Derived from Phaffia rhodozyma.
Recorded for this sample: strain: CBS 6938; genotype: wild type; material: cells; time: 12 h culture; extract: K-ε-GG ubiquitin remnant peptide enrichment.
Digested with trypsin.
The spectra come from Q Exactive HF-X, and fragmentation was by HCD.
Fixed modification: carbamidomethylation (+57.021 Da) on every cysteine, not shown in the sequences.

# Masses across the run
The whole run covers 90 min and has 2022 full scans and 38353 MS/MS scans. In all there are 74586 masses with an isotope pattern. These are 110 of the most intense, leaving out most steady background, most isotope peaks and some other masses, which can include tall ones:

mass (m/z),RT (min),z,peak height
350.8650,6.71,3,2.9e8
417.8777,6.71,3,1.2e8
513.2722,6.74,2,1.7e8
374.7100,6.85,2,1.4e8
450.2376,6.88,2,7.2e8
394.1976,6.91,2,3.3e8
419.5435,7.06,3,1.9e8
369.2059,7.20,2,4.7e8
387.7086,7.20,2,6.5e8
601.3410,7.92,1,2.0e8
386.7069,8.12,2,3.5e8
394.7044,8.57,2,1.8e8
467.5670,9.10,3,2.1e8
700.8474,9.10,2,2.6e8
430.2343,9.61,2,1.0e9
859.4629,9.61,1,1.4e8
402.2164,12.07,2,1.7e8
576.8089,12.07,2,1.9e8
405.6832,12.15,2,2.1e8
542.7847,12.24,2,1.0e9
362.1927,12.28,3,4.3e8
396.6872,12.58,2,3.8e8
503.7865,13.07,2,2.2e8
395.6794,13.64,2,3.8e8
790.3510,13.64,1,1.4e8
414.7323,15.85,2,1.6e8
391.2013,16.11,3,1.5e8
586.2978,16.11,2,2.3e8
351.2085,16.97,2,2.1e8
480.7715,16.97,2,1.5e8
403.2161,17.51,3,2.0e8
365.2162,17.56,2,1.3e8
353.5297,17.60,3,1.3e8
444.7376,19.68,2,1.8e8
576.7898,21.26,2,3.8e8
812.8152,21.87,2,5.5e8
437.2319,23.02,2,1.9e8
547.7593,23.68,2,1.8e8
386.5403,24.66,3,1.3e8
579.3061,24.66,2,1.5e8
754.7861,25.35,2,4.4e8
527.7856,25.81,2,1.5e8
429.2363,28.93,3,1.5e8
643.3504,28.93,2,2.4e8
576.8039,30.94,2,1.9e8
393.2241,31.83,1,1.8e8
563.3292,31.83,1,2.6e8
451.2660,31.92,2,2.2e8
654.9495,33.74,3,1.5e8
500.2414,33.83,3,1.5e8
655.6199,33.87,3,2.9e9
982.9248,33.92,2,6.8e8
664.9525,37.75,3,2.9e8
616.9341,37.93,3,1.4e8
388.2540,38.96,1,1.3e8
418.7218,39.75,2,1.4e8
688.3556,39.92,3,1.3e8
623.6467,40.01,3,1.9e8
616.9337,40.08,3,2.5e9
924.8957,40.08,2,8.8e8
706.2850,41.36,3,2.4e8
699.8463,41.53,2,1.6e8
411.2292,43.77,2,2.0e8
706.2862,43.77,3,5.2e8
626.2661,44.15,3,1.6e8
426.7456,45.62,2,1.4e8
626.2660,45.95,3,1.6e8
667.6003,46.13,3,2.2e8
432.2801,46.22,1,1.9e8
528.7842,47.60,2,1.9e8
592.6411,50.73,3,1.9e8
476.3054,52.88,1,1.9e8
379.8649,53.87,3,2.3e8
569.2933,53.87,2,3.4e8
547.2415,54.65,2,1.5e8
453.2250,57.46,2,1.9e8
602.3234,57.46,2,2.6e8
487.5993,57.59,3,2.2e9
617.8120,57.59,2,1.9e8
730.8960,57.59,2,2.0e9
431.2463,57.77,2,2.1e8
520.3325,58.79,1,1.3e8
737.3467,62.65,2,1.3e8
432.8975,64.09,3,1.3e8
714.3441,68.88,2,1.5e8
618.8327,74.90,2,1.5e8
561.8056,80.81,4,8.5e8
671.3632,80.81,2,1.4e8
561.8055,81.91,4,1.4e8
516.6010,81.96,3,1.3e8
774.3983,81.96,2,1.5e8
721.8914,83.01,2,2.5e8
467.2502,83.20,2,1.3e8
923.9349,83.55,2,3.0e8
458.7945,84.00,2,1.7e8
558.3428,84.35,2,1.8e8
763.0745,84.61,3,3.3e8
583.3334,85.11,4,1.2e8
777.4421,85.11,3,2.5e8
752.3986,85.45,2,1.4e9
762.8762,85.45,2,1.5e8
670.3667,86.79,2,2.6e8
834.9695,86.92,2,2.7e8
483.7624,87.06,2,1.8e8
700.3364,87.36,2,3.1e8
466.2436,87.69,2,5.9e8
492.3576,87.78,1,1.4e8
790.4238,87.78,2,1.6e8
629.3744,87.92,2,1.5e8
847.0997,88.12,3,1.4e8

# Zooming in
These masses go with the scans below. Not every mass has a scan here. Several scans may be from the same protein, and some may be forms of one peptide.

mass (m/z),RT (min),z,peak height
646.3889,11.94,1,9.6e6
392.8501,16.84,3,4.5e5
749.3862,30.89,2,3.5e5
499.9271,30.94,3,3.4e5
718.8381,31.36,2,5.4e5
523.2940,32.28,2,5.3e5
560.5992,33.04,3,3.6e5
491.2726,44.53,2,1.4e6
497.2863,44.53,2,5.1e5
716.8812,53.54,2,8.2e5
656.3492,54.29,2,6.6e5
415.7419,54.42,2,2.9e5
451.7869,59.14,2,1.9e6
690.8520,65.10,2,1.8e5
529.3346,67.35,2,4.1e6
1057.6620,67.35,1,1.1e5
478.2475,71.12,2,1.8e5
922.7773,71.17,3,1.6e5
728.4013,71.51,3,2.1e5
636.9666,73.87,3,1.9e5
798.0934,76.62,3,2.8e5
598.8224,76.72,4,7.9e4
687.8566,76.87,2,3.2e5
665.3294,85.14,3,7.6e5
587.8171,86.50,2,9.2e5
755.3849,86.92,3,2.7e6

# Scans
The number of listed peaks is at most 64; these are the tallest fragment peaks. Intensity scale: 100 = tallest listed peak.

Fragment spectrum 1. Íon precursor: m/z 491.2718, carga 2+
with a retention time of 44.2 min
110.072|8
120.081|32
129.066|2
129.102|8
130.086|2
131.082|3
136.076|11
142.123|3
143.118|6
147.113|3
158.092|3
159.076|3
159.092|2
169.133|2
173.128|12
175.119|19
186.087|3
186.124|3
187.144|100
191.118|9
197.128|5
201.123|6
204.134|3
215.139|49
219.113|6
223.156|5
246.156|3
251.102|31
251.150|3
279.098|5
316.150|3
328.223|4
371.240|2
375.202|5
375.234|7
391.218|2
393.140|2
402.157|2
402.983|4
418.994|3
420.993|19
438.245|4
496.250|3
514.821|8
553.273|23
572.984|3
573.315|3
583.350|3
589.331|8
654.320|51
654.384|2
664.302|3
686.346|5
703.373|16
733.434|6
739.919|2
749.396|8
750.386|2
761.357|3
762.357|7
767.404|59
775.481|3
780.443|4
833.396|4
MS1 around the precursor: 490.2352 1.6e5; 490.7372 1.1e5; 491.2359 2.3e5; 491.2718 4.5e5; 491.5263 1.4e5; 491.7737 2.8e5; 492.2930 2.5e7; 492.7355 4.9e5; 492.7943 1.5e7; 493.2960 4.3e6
Peak annotations: 175.12 y1 | 246.16 y2 | 496.25 y4 | 553.27 y5 | 654.32 y6 | 767.40 y7 | 215.14 b2 | 328.22 b3 | 158.09 y1-NH3 | 749.40 y7-H2O | 375.20 y7-H2O++ | 197.13 b2-H2O | 187.14 a2 | 131.08 internal TG-CO | 159.08 internal TG | 251.10 internal SY | 136.08 Y immonium
Hits:
1) TLLTGSYAR	almost certain
Protein: FAS1 domain (A0A0F7SST7, Phaffia rhodozyma)

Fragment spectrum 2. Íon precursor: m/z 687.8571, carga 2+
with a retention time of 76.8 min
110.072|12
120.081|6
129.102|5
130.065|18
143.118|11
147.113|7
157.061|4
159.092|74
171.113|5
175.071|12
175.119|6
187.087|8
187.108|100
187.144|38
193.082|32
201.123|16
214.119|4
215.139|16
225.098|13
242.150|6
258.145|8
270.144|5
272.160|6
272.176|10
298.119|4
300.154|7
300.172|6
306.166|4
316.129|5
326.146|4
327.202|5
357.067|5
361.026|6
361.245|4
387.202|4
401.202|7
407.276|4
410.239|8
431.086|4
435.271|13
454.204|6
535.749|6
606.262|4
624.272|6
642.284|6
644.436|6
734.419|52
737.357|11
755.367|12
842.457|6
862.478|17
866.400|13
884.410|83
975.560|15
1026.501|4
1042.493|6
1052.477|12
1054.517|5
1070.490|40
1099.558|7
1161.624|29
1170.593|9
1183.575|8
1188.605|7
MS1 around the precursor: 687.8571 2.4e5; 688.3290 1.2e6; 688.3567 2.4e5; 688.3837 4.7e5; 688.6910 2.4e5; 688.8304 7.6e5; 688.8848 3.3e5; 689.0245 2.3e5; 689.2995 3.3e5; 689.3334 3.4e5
Peak annotations: 187.11 y2 | 258.15 y3 | 435.27 b4 | 842.46 b7 | 1188.61 b11 | 1099.56 b10-H2O | 1170.59 b11-H2O | 407.28 a4 | 110.07 H immonium | 120.08 F immonium
Hits:
1) ALLHPYFSTSAPA	highly likely
Protein: Cyclin-dependent kinase 1 (A0A0F7SUX0, Phaffia rhodozyma)
Apparently also in the isolation window: TLGELQPSYVIR (2+), giving 175.12 y1 | 215.14 b2 | 272.16 b3 | 401.20 b4 | 734.42 y6 | 862.48 y7 | 975.56 y8 | 1161.62 y10

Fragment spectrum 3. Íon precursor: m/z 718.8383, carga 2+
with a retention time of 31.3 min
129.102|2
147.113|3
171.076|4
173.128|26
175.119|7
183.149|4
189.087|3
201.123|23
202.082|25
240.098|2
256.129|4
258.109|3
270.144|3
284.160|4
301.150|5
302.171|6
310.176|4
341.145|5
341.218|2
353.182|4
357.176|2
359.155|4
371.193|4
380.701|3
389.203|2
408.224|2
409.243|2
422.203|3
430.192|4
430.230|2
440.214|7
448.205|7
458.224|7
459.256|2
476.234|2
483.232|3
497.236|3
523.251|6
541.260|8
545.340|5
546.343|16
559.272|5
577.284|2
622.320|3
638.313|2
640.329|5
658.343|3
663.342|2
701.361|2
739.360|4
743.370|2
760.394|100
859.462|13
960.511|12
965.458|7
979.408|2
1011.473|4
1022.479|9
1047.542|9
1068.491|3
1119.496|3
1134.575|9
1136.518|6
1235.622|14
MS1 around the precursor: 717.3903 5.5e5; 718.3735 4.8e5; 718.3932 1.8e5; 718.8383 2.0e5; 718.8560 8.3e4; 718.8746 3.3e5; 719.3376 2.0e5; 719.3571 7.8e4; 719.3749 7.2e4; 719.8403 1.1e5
Peak annotations: 147.11 y1 | 310.18 y2 | 409.24 y3 | 638.31 y5 | 739.36 y6 | 965.46 y8 | 483.23 y8++ | 1022.48 y9 | 1136.52 y10 | 202.08 b2 | 301.15 b3 | 129.10 y1-H2O | 1119.50 y10-NH3
Hits:
1) SNVNGPETNDVYK	almost certain
Protein: Hyr1p (A0A0F7SVH6, Phaffia rhodozyma)
Apparently also in the isolation window: TVTSSTVPSAATSAR (2+), giving 175.12 y1 | 201.12 b2 | 302.17 b3 | 389.20 b4 | 476.23 b5 | 577.28 b6 | 663.34 y7 | 760.39 y8 | 859.46 y9 | 960.51 y10 | 1047.54 y11 | 1134.58 y12 | 1235.62 y13

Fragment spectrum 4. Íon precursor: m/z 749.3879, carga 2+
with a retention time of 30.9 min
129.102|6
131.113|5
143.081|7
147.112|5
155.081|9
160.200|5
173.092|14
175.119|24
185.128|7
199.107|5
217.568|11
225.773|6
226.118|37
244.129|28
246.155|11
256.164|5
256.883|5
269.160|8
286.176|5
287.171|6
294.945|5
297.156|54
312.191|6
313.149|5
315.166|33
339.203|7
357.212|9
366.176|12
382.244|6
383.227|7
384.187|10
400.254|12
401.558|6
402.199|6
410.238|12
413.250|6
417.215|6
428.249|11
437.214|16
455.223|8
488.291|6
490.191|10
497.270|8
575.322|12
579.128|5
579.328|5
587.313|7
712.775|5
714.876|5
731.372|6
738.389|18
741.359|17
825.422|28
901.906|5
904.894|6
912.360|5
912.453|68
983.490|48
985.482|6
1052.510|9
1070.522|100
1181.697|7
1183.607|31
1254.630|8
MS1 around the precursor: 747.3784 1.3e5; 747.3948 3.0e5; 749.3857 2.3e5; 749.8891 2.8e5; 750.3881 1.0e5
Peak annotations: 175.12 y1 | 246.16 y2 | 488.29 y3 | 575.32 y4 | 738.39 y5 | 825.42 y6 | 912.45 y7 | 983.49 y8 | 1070.52 y9 | 1183.61 y10 | 143.08 b2 | 244.13 b3 | 315.17 b4 | 428.25 b5 | 1052.51 y9-H2O | 226.12 b3-H2O | 297.16 b4-H2O | 410.24 b5-H2O | 497.27 b6-H2O | 287.17 a4 | 400.25 a5 | 155.08 internal AT-H2O | 173.09 internal AT | 185.13 internal AL | 286.18 internal TAL | 357.21 internal ATAL
Hits:
1) AATALSASSYSK(gg)AR	almost certain
Protein: Zn(2)-C6 fungal-type DNA-binding domain (A0A0F7SNE2, Phaffia rhodozyma)

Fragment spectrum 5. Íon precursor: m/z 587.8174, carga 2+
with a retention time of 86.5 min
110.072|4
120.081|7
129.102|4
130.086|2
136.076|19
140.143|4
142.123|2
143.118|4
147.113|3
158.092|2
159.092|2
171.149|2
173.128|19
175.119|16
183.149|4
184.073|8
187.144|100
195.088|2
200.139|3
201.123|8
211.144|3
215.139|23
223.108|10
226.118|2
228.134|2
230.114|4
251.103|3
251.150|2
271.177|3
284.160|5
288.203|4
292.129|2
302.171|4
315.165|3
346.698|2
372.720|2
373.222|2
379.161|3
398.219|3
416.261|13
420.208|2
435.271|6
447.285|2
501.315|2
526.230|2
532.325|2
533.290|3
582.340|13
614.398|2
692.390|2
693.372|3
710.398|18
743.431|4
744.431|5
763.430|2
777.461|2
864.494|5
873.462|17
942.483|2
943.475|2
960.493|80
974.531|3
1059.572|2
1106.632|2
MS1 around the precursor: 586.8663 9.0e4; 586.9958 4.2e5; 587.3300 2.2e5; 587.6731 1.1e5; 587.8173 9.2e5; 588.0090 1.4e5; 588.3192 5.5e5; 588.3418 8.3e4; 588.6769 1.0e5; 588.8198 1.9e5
Peak annotations: 175.12 y1 | 288.20 y2 | 435.27 y3 | 582.34 y4 | 710.40 y5 | 873.46 y6 | 960.49 y7 | 215.14 b2 | 302.17 b3 | 158.09 y1-NH3 | 271.18 y2-NH3 | 693.37 y5-NH3 | 942.48 y7-H2O | 943.48 y7-NH3 | 284.16 b3-H2O | 187.14 a2 | 173.13 internal LS-CO | 201.12 internal LS | 223.11 internal SY-CO | 251.10 internal SY | 292.13 internal YQ | 379.16 internal SYQ | 526.23 internal SYQF | 120.08 F immonium | 136.08 Y immonium
Hits:
1) TLSYQFFLR	almost certain
Protein: non-specific serine/threonine protein kinase (A0A0F7SPY4, Phaffia rhodozyma)
Apparently also in the isolation window: IHFPLATYAPILSADK (3+), giving 147.11 y1 | 251.15 b2 | 398.22 b3 | 420.21 y4 | 533.29 y5 | 743.43 y7

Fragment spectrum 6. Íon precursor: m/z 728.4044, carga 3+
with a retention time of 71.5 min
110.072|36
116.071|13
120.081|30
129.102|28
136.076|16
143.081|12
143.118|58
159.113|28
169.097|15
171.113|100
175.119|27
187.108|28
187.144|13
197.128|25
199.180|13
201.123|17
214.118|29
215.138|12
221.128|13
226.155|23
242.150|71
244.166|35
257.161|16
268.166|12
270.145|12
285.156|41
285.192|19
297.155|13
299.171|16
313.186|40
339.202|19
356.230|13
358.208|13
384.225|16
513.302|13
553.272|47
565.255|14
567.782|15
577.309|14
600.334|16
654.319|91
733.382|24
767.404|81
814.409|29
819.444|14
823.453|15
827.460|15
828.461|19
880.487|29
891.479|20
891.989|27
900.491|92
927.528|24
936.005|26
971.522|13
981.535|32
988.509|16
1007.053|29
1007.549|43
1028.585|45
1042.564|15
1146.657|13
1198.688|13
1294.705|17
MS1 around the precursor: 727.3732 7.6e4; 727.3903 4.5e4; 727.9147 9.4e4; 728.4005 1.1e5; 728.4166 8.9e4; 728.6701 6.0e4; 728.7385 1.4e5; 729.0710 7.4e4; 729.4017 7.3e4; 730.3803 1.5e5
Against scan 1, the neutral mass is about 1201.66 Da heavier. Recurring here: scan 1's y1, y5, y6 and y7.
Peak annotations: 175.12 y1 | 553.27 y5 | 654.32 y6 | 767.40 y7 | 880.49 y8 | 981.54 y9 | 1294.71 y11 | 823.45 y14++ | 900.49 y16++ | 936.01 y17++ | 971.52 y18++ | 1007.05 y19++ | 1042.56 y20++ | 171.11 b2 | 242.15 b3 | 313.19 b4 | 384.23 b5 | 891.48 y16-H2O++ | 143.12 a2 | 285.19 a4 | 356.23 a5 | 143.08 internal AA | 169.10 internal AP | 187.14 internal TI-CO | 197.13 internal TI-H2O | 214.12 internal AAA | 215.14 internal TI | 285.16 internal AAAA | 297.16 internal AAPG | 577.31 internal PGHTIA | 110.07 H immonium | 136.08 Y immonium | 1007.55 y19++ 13C
Hits:
1) VAAAAPGHTIAK(gg)TLLTGSYAR	almost certain
Protein: FAS1 domain (A0A0F7SST7, Phaffia rhodozyma)

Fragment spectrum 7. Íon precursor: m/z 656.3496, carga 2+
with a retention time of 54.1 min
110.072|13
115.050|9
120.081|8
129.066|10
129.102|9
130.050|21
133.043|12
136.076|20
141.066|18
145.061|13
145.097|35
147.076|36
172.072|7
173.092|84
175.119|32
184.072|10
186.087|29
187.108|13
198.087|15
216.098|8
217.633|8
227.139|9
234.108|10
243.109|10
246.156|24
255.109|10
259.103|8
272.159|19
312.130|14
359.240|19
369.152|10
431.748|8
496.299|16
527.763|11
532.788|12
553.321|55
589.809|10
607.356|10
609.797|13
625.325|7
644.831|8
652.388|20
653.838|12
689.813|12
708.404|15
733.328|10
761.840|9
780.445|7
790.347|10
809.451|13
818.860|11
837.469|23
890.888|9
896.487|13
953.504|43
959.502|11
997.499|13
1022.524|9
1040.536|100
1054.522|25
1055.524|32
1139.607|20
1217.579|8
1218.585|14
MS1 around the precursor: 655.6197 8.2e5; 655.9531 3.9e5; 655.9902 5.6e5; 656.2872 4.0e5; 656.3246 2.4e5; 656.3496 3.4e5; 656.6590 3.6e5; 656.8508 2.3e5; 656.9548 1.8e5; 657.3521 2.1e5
Peak annotations: 175.12 y1 | 246.16 y2 | 359.24 y3 | 607.36 y5 | 708.40 y6 | 809.45 y7 | 896.49 y8 | 953.50 y9 | 1040.54 y10 | 1139.61 y11 | 173.09 b2 | 272.16 b3 | 1022.52 y10-H2O | 145.10 a2 | 120.08 F immonium
Hits:
1) TAVSGSTTTFLAR	almost certain
Protein: Zn(2)-C6 fungal-type DNA-binding domain (A0A0F7SNE2, Phaffia rhodozyma)
Apparently also in the isolation window: GGAGSGGGSCYGCGQVGHLAR (3+), giving 115.05 b2 | 186.09 b3 | 243.11 b4 | 496.30 y4 | 553.32 y5 | 652.39 y6 | 780.45 y7 | 837.47 y8 | 997.50 y9 | 1054.52 y10 | 1217.58 y11

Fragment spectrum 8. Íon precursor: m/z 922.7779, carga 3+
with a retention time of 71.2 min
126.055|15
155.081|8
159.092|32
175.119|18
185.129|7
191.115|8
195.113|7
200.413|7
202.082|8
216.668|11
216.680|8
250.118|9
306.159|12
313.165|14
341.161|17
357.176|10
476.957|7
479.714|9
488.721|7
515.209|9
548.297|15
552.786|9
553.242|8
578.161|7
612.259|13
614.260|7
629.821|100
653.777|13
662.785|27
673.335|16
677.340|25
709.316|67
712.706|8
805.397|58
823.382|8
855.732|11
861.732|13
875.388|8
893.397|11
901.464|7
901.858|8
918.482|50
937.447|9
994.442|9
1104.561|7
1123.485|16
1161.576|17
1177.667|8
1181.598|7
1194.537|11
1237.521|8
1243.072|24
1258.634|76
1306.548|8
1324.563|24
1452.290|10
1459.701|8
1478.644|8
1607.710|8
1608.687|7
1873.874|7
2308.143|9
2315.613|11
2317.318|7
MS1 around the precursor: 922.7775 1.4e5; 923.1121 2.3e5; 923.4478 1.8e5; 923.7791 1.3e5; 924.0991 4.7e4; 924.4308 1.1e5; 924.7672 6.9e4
Peak annotations: 175.12 y1 | 306.16 y2 | 548.30 y3 | 677.34 y4 | 805.40 y5 | 918.48 y6 | 1104.56 y7 | 552.79 y7++ | 1161.58 y8 | 1258.63 y9 | 629.82 y9++ | 673.34 y10++ | 1459.70 y11 | 1873.87 y15 | 937.45 y15++ | 1194.54 y20++ | 1243.07 y21++ | 185.13 b2 | 155.08 internal PG | 195.11 internal PP | 202.08 internal NS | 341.16 internal PGW | 515.21 internal PTNSD | 612.26 internal PPTNSD | 159.09 W immonium
Hits:
1) IAPPPTNSDPSTENSPGWIQEK(gg)MR	almost certain
Protein: EKC/KEOPS complex subunit CGI121 (A0A0F7SMW1, Phaffia rhodozyma)

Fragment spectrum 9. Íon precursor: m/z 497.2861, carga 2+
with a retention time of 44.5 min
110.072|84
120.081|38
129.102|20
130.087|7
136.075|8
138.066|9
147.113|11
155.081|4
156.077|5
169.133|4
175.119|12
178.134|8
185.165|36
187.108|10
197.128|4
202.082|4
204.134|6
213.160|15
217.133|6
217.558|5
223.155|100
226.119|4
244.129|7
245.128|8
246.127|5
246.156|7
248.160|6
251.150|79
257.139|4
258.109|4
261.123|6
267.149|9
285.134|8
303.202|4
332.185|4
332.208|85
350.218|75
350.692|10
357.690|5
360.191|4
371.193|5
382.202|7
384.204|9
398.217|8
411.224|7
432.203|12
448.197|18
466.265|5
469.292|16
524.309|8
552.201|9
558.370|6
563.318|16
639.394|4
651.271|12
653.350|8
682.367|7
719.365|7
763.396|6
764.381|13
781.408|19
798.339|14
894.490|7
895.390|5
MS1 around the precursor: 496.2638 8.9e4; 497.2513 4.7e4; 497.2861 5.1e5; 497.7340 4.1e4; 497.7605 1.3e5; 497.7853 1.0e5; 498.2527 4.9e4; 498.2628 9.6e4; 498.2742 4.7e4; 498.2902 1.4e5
Peak annotations: 147.11 y1 | 248.16 y2 | 411.22 y3 | 524.31 y4 | 653.35 y5 | 781.41 y6 | 894.49 y7 | 213.16 b2 | 129.10 y1-H2O | 130.09 y1-NH3 | 763.40 y6-H2O | 764.38 y6-NH3 | 382.20 y6-H2O++ | 185.17 a2 | 136.08 Y immonium
Hits:
1) VLQELYTK	almost certain
Protein: Hyr1p (A0A0F7SVH6, Phaffia rhodozyma)
Apparently also in the isolation window: VPFVCGCR (2+), giving 175.12 y1 | 197.13 b2 | 552.20 y4 | 651.27 y5 | 798.34 y6 | 895.39 y7

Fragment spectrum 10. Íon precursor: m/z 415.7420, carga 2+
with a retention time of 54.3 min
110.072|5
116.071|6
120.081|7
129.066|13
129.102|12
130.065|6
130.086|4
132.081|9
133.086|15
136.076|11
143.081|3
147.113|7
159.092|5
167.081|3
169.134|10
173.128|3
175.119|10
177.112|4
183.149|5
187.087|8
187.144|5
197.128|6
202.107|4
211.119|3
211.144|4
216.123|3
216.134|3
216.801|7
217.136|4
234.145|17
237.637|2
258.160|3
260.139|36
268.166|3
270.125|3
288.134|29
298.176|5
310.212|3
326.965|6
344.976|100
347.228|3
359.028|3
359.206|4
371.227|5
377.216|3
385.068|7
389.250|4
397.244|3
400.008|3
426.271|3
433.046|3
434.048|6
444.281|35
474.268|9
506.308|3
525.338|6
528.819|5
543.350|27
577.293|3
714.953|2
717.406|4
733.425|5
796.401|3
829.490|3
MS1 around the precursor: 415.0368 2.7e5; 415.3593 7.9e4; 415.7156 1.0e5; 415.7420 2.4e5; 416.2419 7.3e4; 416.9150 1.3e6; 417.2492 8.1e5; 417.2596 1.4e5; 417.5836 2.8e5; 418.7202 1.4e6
Peak annotations: 147.11 y1 | 234.15 y2 | 347.23 y3 | 444.28 y4 | 543.35 y5 | 288.13 b2 | 129.10 y1-H2O | 130.09 y1-NH3 | 216.13 y2-H2O | 426.27 y4-H2O | 525.34 y5-H2O | 270.13 b2-H2O | 260.14 a2 | 359.21 a3 | 298.18 internal PLS | 310.21 internal VPL | 397.24 internal VPLS | 159.09 W immonium
Hits:
1) TWVPLSK	almost certain
Protein: Uncharacterized protein (A0A0F7SL62, Phaffia rhodozyma)

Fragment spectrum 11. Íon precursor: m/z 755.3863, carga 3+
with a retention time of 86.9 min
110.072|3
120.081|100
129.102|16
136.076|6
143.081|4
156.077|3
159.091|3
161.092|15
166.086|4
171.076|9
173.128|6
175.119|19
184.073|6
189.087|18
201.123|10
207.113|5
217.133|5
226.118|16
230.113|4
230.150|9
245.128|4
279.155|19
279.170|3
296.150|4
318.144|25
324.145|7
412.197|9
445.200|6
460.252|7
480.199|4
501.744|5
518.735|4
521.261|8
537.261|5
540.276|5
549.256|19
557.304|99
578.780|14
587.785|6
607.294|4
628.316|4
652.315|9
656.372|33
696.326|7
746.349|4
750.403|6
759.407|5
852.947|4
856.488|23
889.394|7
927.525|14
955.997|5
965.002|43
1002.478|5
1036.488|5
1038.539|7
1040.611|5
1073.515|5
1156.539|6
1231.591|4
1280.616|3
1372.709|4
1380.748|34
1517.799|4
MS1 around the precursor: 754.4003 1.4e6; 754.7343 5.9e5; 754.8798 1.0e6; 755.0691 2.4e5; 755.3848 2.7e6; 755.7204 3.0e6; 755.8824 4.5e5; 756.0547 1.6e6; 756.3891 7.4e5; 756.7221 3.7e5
Peak annotations: 175.12 y1 | 460.25 y4 | 557.30 y5 | 279.16 y5++ | 656.37 y6 | 856.49 y8 | 927.53 y9 | 1040.61 y10 | 1380.75 y13 | 1517.80 y14 | 759.41 y14++ | 965.00 y17++ | 1038.54 y18++ | 189.09 b2 | 540.28 y5-NH3 | 750.40 y14-H2O++ | 956.00 y17-H2O++ | 171.08 b2-H2O | 318.14 b3-H2O | 696.33 b12-NH3++ | 746.35 b13-H2O++ | 161.09 a2 | 173.13 internal TV-CO | 201.12 internal TV | 217.13 internal FP-CO | 226.12 internal PQ | 245.13 internal FP | 296.15 internal WH-CO | 324.15 internal WH | 412.20 internal PQW | 549.26 internal PQWH | 110.07 H immonium | 120.08 F immonium | 159.09 W immonium
Hits:
1) TSFPQWHPQDLATVVPGLDR	almost certain
Protein: Cyclin-dependent kinase 1 (A0A0F7SUX0, Phaffia rhodozyma)

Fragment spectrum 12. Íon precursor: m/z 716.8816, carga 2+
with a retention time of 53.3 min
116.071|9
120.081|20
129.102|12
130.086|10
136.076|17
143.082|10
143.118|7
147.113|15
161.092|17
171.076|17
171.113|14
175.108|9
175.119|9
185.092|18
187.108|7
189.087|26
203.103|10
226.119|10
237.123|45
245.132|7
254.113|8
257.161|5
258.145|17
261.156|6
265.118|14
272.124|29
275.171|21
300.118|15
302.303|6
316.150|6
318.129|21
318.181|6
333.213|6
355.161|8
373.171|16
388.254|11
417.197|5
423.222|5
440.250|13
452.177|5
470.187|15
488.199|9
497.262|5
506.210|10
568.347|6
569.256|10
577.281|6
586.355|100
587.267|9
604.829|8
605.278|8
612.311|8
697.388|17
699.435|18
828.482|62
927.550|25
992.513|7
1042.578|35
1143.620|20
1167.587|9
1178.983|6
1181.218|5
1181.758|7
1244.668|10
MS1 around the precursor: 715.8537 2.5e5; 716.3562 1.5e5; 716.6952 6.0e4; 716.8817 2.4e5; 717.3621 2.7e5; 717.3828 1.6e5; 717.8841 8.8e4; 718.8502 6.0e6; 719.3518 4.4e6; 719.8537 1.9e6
Peak annotations: 147.11 y1 | 275.17 y2 | 388.25 y3 | 586.36 y5 | 828.48 y7 | 927.55 y8 | 1042.58 y9 | 1143.62 y10 | 1244.67 y11 | 189.09 b2 | 506.21 b5 | 605.28 b6 | 129.10 y1-H2O | 130.09 y1-NH3 | 257.16 y2-H2O | 258.15 y2-NH3 | 568.35 y5-H2O | 697.39 y6-H2O | 171.08 b2-H2O | 272.12 b3-H2O | 373.17 b4-H2O | 488.20 b5-H2O | 587.27 b6-H2O | 161.09 a2 | 577.28 a6 | 175.11 internal TT-CO | 185.09 internal TT-H2O | 203.10 internal TT | 300.12 internal TTD-H2O | 316.15 internal TDV | 318.13 internal TTD | 417.20 internal TTDV | 440.25 internal PTIQ
Hits:
1) STTTDVLEPTIQK	almost certain
Protein: Hyr1p (A0A0F7SVH6, Phaffia rhodozyma)

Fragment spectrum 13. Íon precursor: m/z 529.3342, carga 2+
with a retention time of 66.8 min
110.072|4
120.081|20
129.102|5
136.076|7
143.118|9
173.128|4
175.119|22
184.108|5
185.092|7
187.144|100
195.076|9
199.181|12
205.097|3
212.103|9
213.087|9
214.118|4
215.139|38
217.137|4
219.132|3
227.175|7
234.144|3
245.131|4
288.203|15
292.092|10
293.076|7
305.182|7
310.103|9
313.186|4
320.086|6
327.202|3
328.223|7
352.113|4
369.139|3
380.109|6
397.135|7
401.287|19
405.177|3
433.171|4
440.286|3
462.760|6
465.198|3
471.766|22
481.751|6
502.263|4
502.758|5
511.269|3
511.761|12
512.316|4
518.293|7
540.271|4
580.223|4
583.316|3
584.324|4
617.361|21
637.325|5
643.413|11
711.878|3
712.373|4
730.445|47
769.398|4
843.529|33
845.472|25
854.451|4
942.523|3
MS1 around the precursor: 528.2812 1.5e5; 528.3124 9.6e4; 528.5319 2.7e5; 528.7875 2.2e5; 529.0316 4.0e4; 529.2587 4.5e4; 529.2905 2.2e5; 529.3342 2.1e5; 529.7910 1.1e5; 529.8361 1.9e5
Peak annotations: 234.14 y2 | 305.18 y3 | 518.29 y5 | 617.36 y6 | 730.45 y7 | 843.53 y8 | 215.14 b2 | 328.22 b3 | 129.10 y1-H2O | 187.14 a2 | 199.18 internal IL-CO | 214.12 internal VN | 227.18 internal IL | 313.19 internal VNV | 327.20 internal IVN | 440.29 internal LIVN
Hits:
1) TILIVNVASK	almost certain
Protein: Hyr1p (A0A0F7SVH6, Phaffia rhodozyma)

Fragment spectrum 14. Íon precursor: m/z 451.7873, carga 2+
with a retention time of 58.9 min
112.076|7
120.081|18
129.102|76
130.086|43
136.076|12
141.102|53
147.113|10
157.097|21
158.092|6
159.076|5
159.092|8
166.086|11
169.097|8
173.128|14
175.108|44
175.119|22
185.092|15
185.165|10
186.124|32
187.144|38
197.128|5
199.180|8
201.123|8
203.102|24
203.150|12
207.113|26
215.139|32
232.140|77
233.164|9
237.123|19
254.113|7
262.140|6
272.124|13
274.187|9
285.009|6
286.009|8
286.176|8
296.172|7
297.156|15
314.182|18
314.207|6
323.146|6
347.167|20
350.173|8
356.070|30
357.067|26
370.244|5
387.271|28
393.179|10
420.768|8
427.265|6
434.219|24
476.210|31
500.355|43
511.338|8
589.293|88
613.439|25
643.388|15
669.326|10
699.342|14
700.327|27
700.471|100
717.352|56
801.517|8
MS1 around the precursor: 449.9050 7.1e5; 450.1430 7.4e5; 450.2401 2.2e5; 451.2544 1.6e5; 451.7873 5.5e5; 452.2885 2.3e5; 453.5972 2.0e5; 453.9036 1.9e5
Peak annotations: 175.12 y1 | 274.19 y2 | 387.27 y3 | 500.36 y4 | 613.44 y5 | 700.47 y6 | 801.52 y7 | 203.10 b2 | 158.09 y1-NH3 | 370.24 y3-NH3 | 185.09 b2-H2O | 272.12 b3-H2O | 175.11 a2 | 262.14 a3 | 314.21 internal SLI
Hits:
1) TTSLILVR	almost certain
Protein: EKC/KEOPS complex subunit CGI121 (A0A0F7SMW1, Phaffia rhodozyma)

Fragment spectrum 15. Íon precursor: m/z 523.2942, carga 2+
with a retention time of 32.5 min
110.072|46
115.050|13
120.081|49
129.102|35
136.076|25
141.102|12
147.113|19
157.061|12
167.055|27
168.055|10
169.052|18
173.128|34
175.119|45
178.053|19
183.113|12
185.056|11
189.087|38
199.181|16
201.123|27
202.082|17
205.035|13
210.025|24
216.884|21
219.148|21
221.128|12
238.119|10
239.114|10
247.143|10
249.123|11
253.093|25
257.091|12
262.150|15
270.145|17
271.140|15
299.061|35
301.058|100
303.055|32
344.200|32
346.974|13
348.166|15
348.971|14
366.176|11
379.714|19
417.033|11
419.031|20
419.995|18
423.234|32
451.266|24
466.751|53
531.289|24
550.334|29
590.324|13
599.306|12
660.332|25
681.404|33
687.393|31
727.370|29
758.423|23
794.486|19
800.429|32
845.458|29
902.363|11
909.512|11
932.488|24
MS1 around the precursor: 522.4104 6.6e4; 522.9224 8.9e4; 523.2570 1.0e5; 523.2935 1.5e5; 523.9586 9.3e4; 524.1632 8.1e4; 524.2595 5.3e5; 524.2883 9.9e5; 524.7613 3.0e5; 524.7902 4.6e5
Peak annotations: 175.12 y1 | 451.27 y3 | 550.33 y4 | 687.39 y5 | 344.20 y5++ | 758.42 y6 | 379.71 y6++ | 845.46 y7 | 423.23 y7++ | 932.49 y8 | 466.75 y8++ | 201.12 b2 | 183.11 b2-H2O | 270.15 b3-H2O | 173.13 a2 | 110.07 H immonium | 136.08 Y immonium
Hits:
1) LSSAHVYLR	almost certain
Protein: Predicted coiled-coil protein (A0A0F7STQ0, Phaffia rhodozyma)

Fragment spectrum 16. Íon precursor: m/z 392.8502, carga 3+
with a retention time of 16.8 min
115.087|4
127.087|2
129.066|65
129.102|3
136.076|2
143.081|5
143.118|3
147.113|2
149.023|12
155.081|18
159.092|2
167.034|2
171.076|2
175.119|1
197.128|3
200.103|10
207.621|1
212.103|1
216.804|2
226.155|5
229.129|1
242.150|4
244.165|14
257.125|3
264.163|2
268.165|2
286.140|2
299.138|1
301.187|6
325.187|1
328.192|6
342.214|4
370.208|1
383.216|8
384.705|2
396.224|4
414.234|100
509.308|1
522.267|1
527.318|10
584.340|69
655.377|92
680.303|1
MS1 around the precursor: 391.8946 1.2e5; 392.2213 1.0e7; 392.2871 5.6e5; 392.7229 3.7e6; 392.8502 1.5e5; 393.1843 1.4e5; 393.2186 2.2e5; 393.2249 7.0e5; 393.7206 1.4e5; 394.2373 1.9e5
Peak annotations: 175.12 y1 | 383.22 y3 | 680.30 y5 | 143.12 a2 | 136.08 Y immonium
Hits:
1) GLYYCHAHR	about even
Protein: Cyclin-dependent kinase 1 (A0A0F7SUX0, Phaffia rhodozyma), if the peptide is right

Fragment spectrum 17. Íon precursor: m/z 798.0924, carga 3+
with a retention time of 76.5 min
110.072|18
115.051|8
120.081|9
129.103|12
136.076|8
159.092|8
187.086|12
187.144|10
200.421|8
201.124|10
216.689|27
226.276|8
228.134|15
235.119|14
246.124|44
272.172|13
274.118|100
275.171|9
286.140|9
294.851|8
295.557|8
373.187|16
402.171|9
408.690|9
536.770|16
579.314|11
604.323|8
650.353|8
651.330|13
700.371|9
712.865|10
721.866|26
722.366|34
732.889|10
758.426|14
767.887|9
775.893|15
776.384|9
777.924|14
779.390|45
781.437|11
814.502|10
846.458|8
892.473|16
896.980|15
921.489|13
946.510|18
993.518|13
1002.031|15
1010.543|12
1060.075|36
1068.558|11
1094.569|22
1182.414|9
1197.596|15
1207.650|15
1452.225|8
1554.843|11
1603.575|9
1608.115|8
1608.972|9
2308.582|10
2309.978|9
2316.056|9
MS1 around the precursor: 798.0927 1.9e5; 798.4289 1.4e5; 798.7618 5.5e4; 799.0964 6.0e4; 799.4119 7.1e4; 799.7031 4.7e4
Peak annotations: 275.17 y3 | 651.33 y7 | 722.37 y8 | 779.39 y9 | 892.47 y10 | 993.52 y11 | 1094.57 y12 | 1207.65 y13 | 604.32 y13++ | 1554.84 y16 | 777.92 y16++ | 846.46 y17++ | 896.98 y18++ | 946.51 y19++ | 1010.54 y20++ | 1060.08 y21++ | 274.12 b2 | 373.19 b3 | 536.77 b9++ | 700.37 b12++ | 129.10 y1-H2O | 1002.03 y20-NH3++ | 246.12 a2 | 201.12 internal VT | 228.13 internal VQ | 235.12 internal HP | 110.07 H immonium | 159.09 W immonium
Hits:
1) SWVQVTHPHILTTLGASSTTAGK	almost certain
Protein: non-specific serine/threonine protein kinase (A0A0F7SPY4, Phaffia rhodozyma)

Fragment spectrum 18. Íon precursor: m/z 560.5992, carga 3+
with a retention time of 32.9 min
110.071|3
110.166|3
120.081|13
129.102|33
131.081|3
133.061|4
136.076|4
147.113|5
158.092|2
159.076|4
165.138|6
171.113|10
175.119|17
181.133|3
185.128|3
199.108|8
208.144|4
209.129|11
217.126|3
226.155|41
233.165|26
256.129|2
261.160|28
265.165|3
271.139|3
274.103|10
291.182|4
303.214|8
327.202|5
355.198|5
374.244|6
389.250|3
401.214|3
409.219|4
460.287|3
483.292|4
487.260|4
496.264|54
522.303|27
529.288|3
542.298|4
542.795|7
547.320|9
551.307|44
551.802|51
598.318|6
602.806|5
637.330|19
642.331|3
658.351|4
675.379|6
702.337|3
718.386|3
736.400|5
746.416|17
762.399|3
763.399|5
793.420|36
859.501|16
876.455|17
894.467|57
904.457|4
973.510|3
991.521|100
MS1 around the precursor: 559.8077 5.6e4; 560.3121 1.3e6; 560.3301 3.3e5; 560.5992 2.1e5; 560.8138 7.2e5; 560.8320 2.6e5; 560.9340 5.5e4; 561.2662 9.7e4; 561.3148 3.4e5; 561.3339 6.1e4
Peak annotations: 175.12 y1 | 303.21 y2 | 642.33 y5 | 602.81 y11++ | 159.08 b2 | 274.10 b3 | 158.09 y1-NH3 | 401.21 y3-NH3 | 487.26 y4-H2O | 131.08 a2 | 110.07 H immonium | 120.08 F immonium
Hits:
1) TGDMATGAVSFHSDKR	highly likely
Protein: Predicted coiled-coil protein (A0A0F7STQ0, Phaffia rhodozyma)
Apparently also in the isolation window: KPTGVDLYAR (2+), giving 226.16 b2 | 327.20 b3 | 409.22 y3 | 483.29 b5 | 522.30 y4 | 598.32 b6 | 637.33 y5 | 736.40 y6 | 793.42 y7 | 894.47 y8 | 991.52 y9

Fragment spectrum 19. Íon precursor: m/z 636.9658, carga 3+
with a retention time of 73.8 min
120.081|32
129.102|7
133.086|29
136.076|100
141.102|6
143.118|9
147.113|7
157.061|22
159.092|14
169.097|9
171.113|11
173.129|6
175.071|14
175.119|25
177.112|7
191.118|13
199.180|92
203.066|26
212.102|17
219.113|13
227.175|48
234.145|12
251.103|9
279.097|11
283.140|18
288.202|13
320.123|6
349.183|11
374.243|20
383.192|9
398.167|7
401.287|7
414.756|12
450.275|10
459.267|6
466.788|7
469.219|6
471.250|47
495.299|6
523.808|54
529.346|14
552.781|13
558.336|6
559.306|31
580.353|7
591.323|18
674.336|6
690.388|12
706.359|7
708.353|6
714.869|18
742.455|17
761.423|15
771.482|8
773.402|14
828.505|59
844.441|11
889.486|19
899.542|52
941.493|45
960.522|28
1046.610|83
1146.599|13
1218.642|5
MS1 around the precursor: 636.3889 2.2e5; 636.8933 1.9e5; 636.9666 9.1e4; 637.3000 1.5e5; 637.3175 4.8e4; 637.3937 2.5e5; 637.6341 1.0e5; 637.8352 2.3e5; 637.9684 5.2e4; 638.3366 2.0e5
Peak annotations: 175.12 y1 | 349.18 y3 | 591.32 y4 | 690.39 y5 | 761.42 y6 | 889.49 y7 | 960.52 y8 | 1146.60 y9 | 714.87 y12++ | 203.07 b2 | 706.36 y12-NH3++ | 175.07 a2 | 283.14 internal PNA | 398.17 internal DPNA | 469.22 internal PNAW | 136.08 Y immonium | 159.09 W immonium
Hits:
1) SDYDPNAWAQAVK(gg)SSR	almost certain
Protein: Zn(2)-C6 fungal-type DNA-binding domain (A0A0F7SNE2, Phaffia rhodozyma)

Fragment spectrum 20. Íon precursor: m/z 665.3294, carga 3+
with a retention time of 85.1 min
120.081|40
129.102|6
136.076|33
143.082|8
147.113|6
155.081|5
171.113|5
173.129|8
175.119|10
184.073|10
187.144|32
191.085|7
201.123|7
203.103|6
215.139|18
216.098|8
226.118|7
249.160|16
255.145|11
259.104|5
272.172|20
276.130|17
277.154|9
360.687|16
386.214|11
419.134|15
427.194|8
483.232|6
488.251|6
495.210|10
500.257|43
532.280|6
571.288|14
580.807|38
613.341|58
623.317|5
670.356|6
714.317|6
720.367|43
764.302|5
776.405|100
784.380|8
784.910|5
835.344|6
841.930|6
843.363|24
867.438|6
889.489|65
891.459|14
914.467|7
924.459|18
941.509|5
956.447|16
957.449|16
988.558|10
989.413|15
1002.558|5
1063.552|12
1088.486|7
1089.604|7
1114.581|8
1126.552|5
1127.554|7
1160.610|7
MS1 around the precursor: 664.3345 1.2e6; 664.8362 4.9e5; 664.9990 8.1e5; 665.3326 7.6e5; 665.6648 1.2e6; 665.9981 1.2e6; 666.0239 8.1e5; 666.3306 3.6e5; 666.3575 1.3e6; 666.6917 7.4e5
Peak annotations: 147.11 y1 | 623.32 y5 | 720.37 y6 | 360.69 y6++ | 867.44 y7 | 924.46 y8 | 714.32 b6 | 843.36 b7 | 956.45 b8 | 1126.55 b10 | 129.10 y1-H2O | 277.15 y2-NH3 | 427.19 internal PSNQ | 120.08 F immonium | 136.08 Y immonium | 957.45 b8 13C | 1127.55 b10 13C
Hits:
1) YHDQGLELIGFPSNQFK isolated at M+1	highly likely
Protein: Hyr1p (A0A0F7SVH6, Phaffia rhodozyma)

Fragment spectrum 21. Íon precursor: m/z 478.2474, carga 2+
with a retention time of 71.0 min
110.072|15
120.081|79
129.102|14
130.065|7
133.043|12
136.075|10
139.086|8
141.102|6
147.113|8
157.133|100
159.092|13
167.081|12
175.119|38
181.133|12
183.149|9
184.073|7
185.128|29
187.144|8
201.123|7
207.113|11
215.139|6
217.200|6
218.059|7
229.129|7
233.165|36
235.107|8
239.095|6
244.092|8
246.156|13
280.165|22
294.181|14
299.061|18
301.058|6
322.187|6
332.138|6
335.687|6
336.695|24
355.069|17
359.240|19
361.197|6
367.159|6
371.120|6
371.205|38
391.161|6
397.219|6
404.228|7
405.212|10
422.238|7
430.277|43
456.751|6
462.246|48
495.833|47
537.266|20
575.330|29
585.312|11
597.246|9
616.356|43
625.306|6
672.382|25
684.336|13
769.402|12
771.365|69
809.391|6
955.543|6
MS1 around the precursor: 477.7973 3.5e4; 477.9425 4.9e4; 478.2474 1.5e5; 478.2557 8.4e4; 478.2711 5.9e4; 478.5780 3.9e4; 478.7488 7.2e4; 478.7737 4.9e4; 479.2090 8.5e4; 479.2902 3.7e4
Peak annotations: 147.11 y1 | 294.18 y2 | 422.24 y3 | 537.27 y4 | 684.34 y5 | 771.37 y6 | 185.13 b2 | 129.10 y1-H2O | 404.23 y3-H2O | 405.21 y3-NH3 | 157.13 a2 | 391.16 internal FDQ | 120.08 F immonium
Hits:
1) ALSFDQFK	almost certain
Protein: Hyr1p (A0A0F7SVH6, Phaffia rhodozyma)

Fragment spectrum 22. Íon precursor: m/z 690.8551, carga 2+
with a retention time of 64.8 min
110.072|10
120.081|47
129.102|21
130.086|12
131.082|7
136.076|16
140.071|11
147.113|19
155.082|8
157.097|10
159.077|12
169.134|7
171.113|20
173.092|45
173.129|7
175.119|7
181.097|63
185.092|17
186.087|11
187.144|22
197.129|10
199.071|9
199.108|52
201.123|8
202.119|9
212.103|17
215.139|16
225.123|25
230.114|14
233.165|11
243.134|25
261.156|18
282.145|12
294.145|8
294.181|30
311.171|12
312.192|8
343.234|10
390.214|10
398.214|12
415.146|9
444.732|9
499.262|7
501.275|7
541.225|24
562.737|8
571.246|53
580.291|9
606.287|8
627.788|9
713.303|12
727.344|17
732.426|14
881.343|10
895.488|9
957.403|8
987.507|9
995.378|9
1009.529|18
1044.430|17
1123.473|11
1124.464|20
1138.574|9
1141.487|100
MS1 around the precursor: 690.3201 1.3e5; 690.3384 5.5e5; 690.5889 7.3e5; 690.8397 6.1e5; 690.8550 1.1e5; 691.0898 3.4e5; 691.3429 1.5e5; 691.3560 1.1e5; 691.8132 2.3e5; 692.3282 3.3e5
Peak annotations: 147.11 y1 | 732.43 y5 | 895.49 y6 | 1009.53 y7 | 1138.57 y8 | 243.13 b2 | 129.10 y1-H2O | 130.09 y1-NH3 | 225.12 b2-H2O | 215.14 a2 | 136.08 Y immonium
Hits:
1) (ac)-SLENYTK(gg)LEK	highly likely
Protein: Cyclin-dependent kinase 1 (A0A0F7SUX0, Phaffia rhodozyma)

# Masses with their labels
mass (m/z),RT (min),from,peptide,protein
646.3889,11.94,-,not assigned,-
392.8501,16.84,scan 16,GLYYCHAHR (uncertain),"Cyclin-dependent kinase 1 (A0A0F7SUX0), if the peptide is right"
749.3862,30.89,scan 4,AATALSASSYSK(gg)AR,Zn(2)-C6 fungal-type DNA-binding domain (A0A0F7SNE2)
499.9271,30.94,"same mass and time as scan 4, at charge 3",AATALSASSYSK(gg)AR,Zn(2)-C6 fungal-type DNA-binding domain (A0A0F7SNE2)
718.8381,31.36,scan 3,SNVNGPETNDVYK,Hyr1p (A0A0F7SVH6)
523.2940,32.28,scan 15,LSSAHVYLR,Predicted coiled-coil protein (A0A0F7STQ0)
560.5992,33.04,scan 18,TGDMATGAVSFHSDKR,Predicted coiled-coil protein (A0A0F7STQ0)
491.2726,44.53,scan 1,TLLTGSYAR,FAS1 domain (A0A0F7SST7)
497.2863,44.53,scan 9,VLQELYTK,Hyr1p (A0A0F7SVH6)
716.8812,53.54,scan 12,STTTDVLEPTIQK,Hyr1p (A0A0F7SVH6)
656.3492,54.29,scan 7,TAVSGSTTTFLAR,Zn(2)-C6 fungal-type DNA-binding domain (A0A0F7SNE2)
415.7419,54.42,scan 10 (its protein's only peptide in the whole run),TWVPLSK,Uncharacterized protein (A0A0F7SL62) (rests on one peptide)
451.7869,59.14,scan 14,TTSLILVR,EKC/KEOPS complex subunit CGI121 (A0A0F7SMW1)
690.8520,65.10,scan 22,(ac)-SLENYTK(gg)LEK,Cyclin-dependent kinase 1 (A0A0F7SUX0)
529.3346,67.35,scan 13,TILIVNVASK,Hyr1p (A0A0F7SVH6)
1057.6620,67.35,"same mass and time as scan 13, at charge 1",TILIVNVASK,Hyr1p (A0A0F7SVH6)
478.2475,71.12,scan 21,ALSFDQFK,Hyr1p (A0A0F7SVH6)
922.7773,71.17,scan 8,IAPPPTNSDPSTENSPGWIQEK(gg)MR,EKC/KEOPS complex subunit CGI121 (A0A0F7SMW1)
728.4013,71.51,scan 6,VAAAAPGHTIAK(gg)TLLTGSYAR,FAS1 domain (A0A0F7SST7)
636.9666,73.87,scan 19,SDYDPNAWAQAVK(gg)SSR,Zn(2)-C6 fungal-type DNA-binding domain (A0A0F7SNE2)
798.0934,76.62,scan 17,SWVQVTHPHILTTLGASSTTAGK,non-specific serine/threonine protein kinase (A0A0F7SPY4)
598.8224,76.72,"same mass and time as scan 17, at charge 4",SWVQVTHPHILTTLGASSTTAGK,non-specific serine/threonine protein kinase (A0A0F7SPY4)
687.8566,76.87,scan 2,ALLHPYFSTSAPA,Cyclin-dependent kinase 1 (A0A0F7SUX0)
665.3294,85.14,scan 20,YHDQGLELIGFPSNQFK isolated at M+1,Hyr1p (A0A0F7SVH6)
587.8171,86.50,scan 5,TLSYQFFLR,non-specific serine/threonine protein kinase (A0A0F7SPY4)
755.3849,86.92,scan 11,TSFPQWHPQDLATVVPGLDR,Cyclin-dependent kinase 1 (A0A0F7SUX0)

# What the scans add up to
- Scans 1 and 6: 2 peptides of FAS1 domain (A0A0F7SST7, Phaffia rhodozyma). These scans cover residues 119-139 of its 329 residues.
- Scans 2, 11 and 22: 3 peptides of Cyclin-dependent kinase 1 (A0A0F7SUX0, Phaffia rhodozyma). These scans cover residues 2-11, 241-260 and 283-295 of its 295 residues. Scan 16 may belong here too.
- Scans 3, 9, 12, 13, 20 and 21: 6 peptides of Hyr1p (A0A0F7SVH6, Phaffia rhodozyma). These scans cover residues 16-23, 26-35, 42-66, 94-106 and 139-151 of its 153 residues.
- Scans 4, 7 and 19: 3 peptides of Zn(2)-C6 fungal-type DNA-binding domain (A0A0F7SNE2, Phaffia rhodozyma). These scans cover residues 415-427, 1819-1832 and 2126-2141 of its 2221 residues.
- Scans 5 and 17: 2 peptides of non-specific serine/threonine protein kinase (A0A0F7SPY4, Phaffia rhodozyma). These scans cover residues 403-411 and 631-653 of its 867 residues.
- Scans 8 and 14: 2 peptides of EKC/KEOPS complex subunit CGI121 (A0A0F7SMW1, Phaffia rhodozyma). These scans cover residues 116-147 of its 200 residues.
- Scans 15 and 18: 2 peptides of Predicted coiled-coil protein (A0A0F7STQ0, Phaffia rhodozyma). These scans cover residues 44-52 and 103-118 of its 220 residues.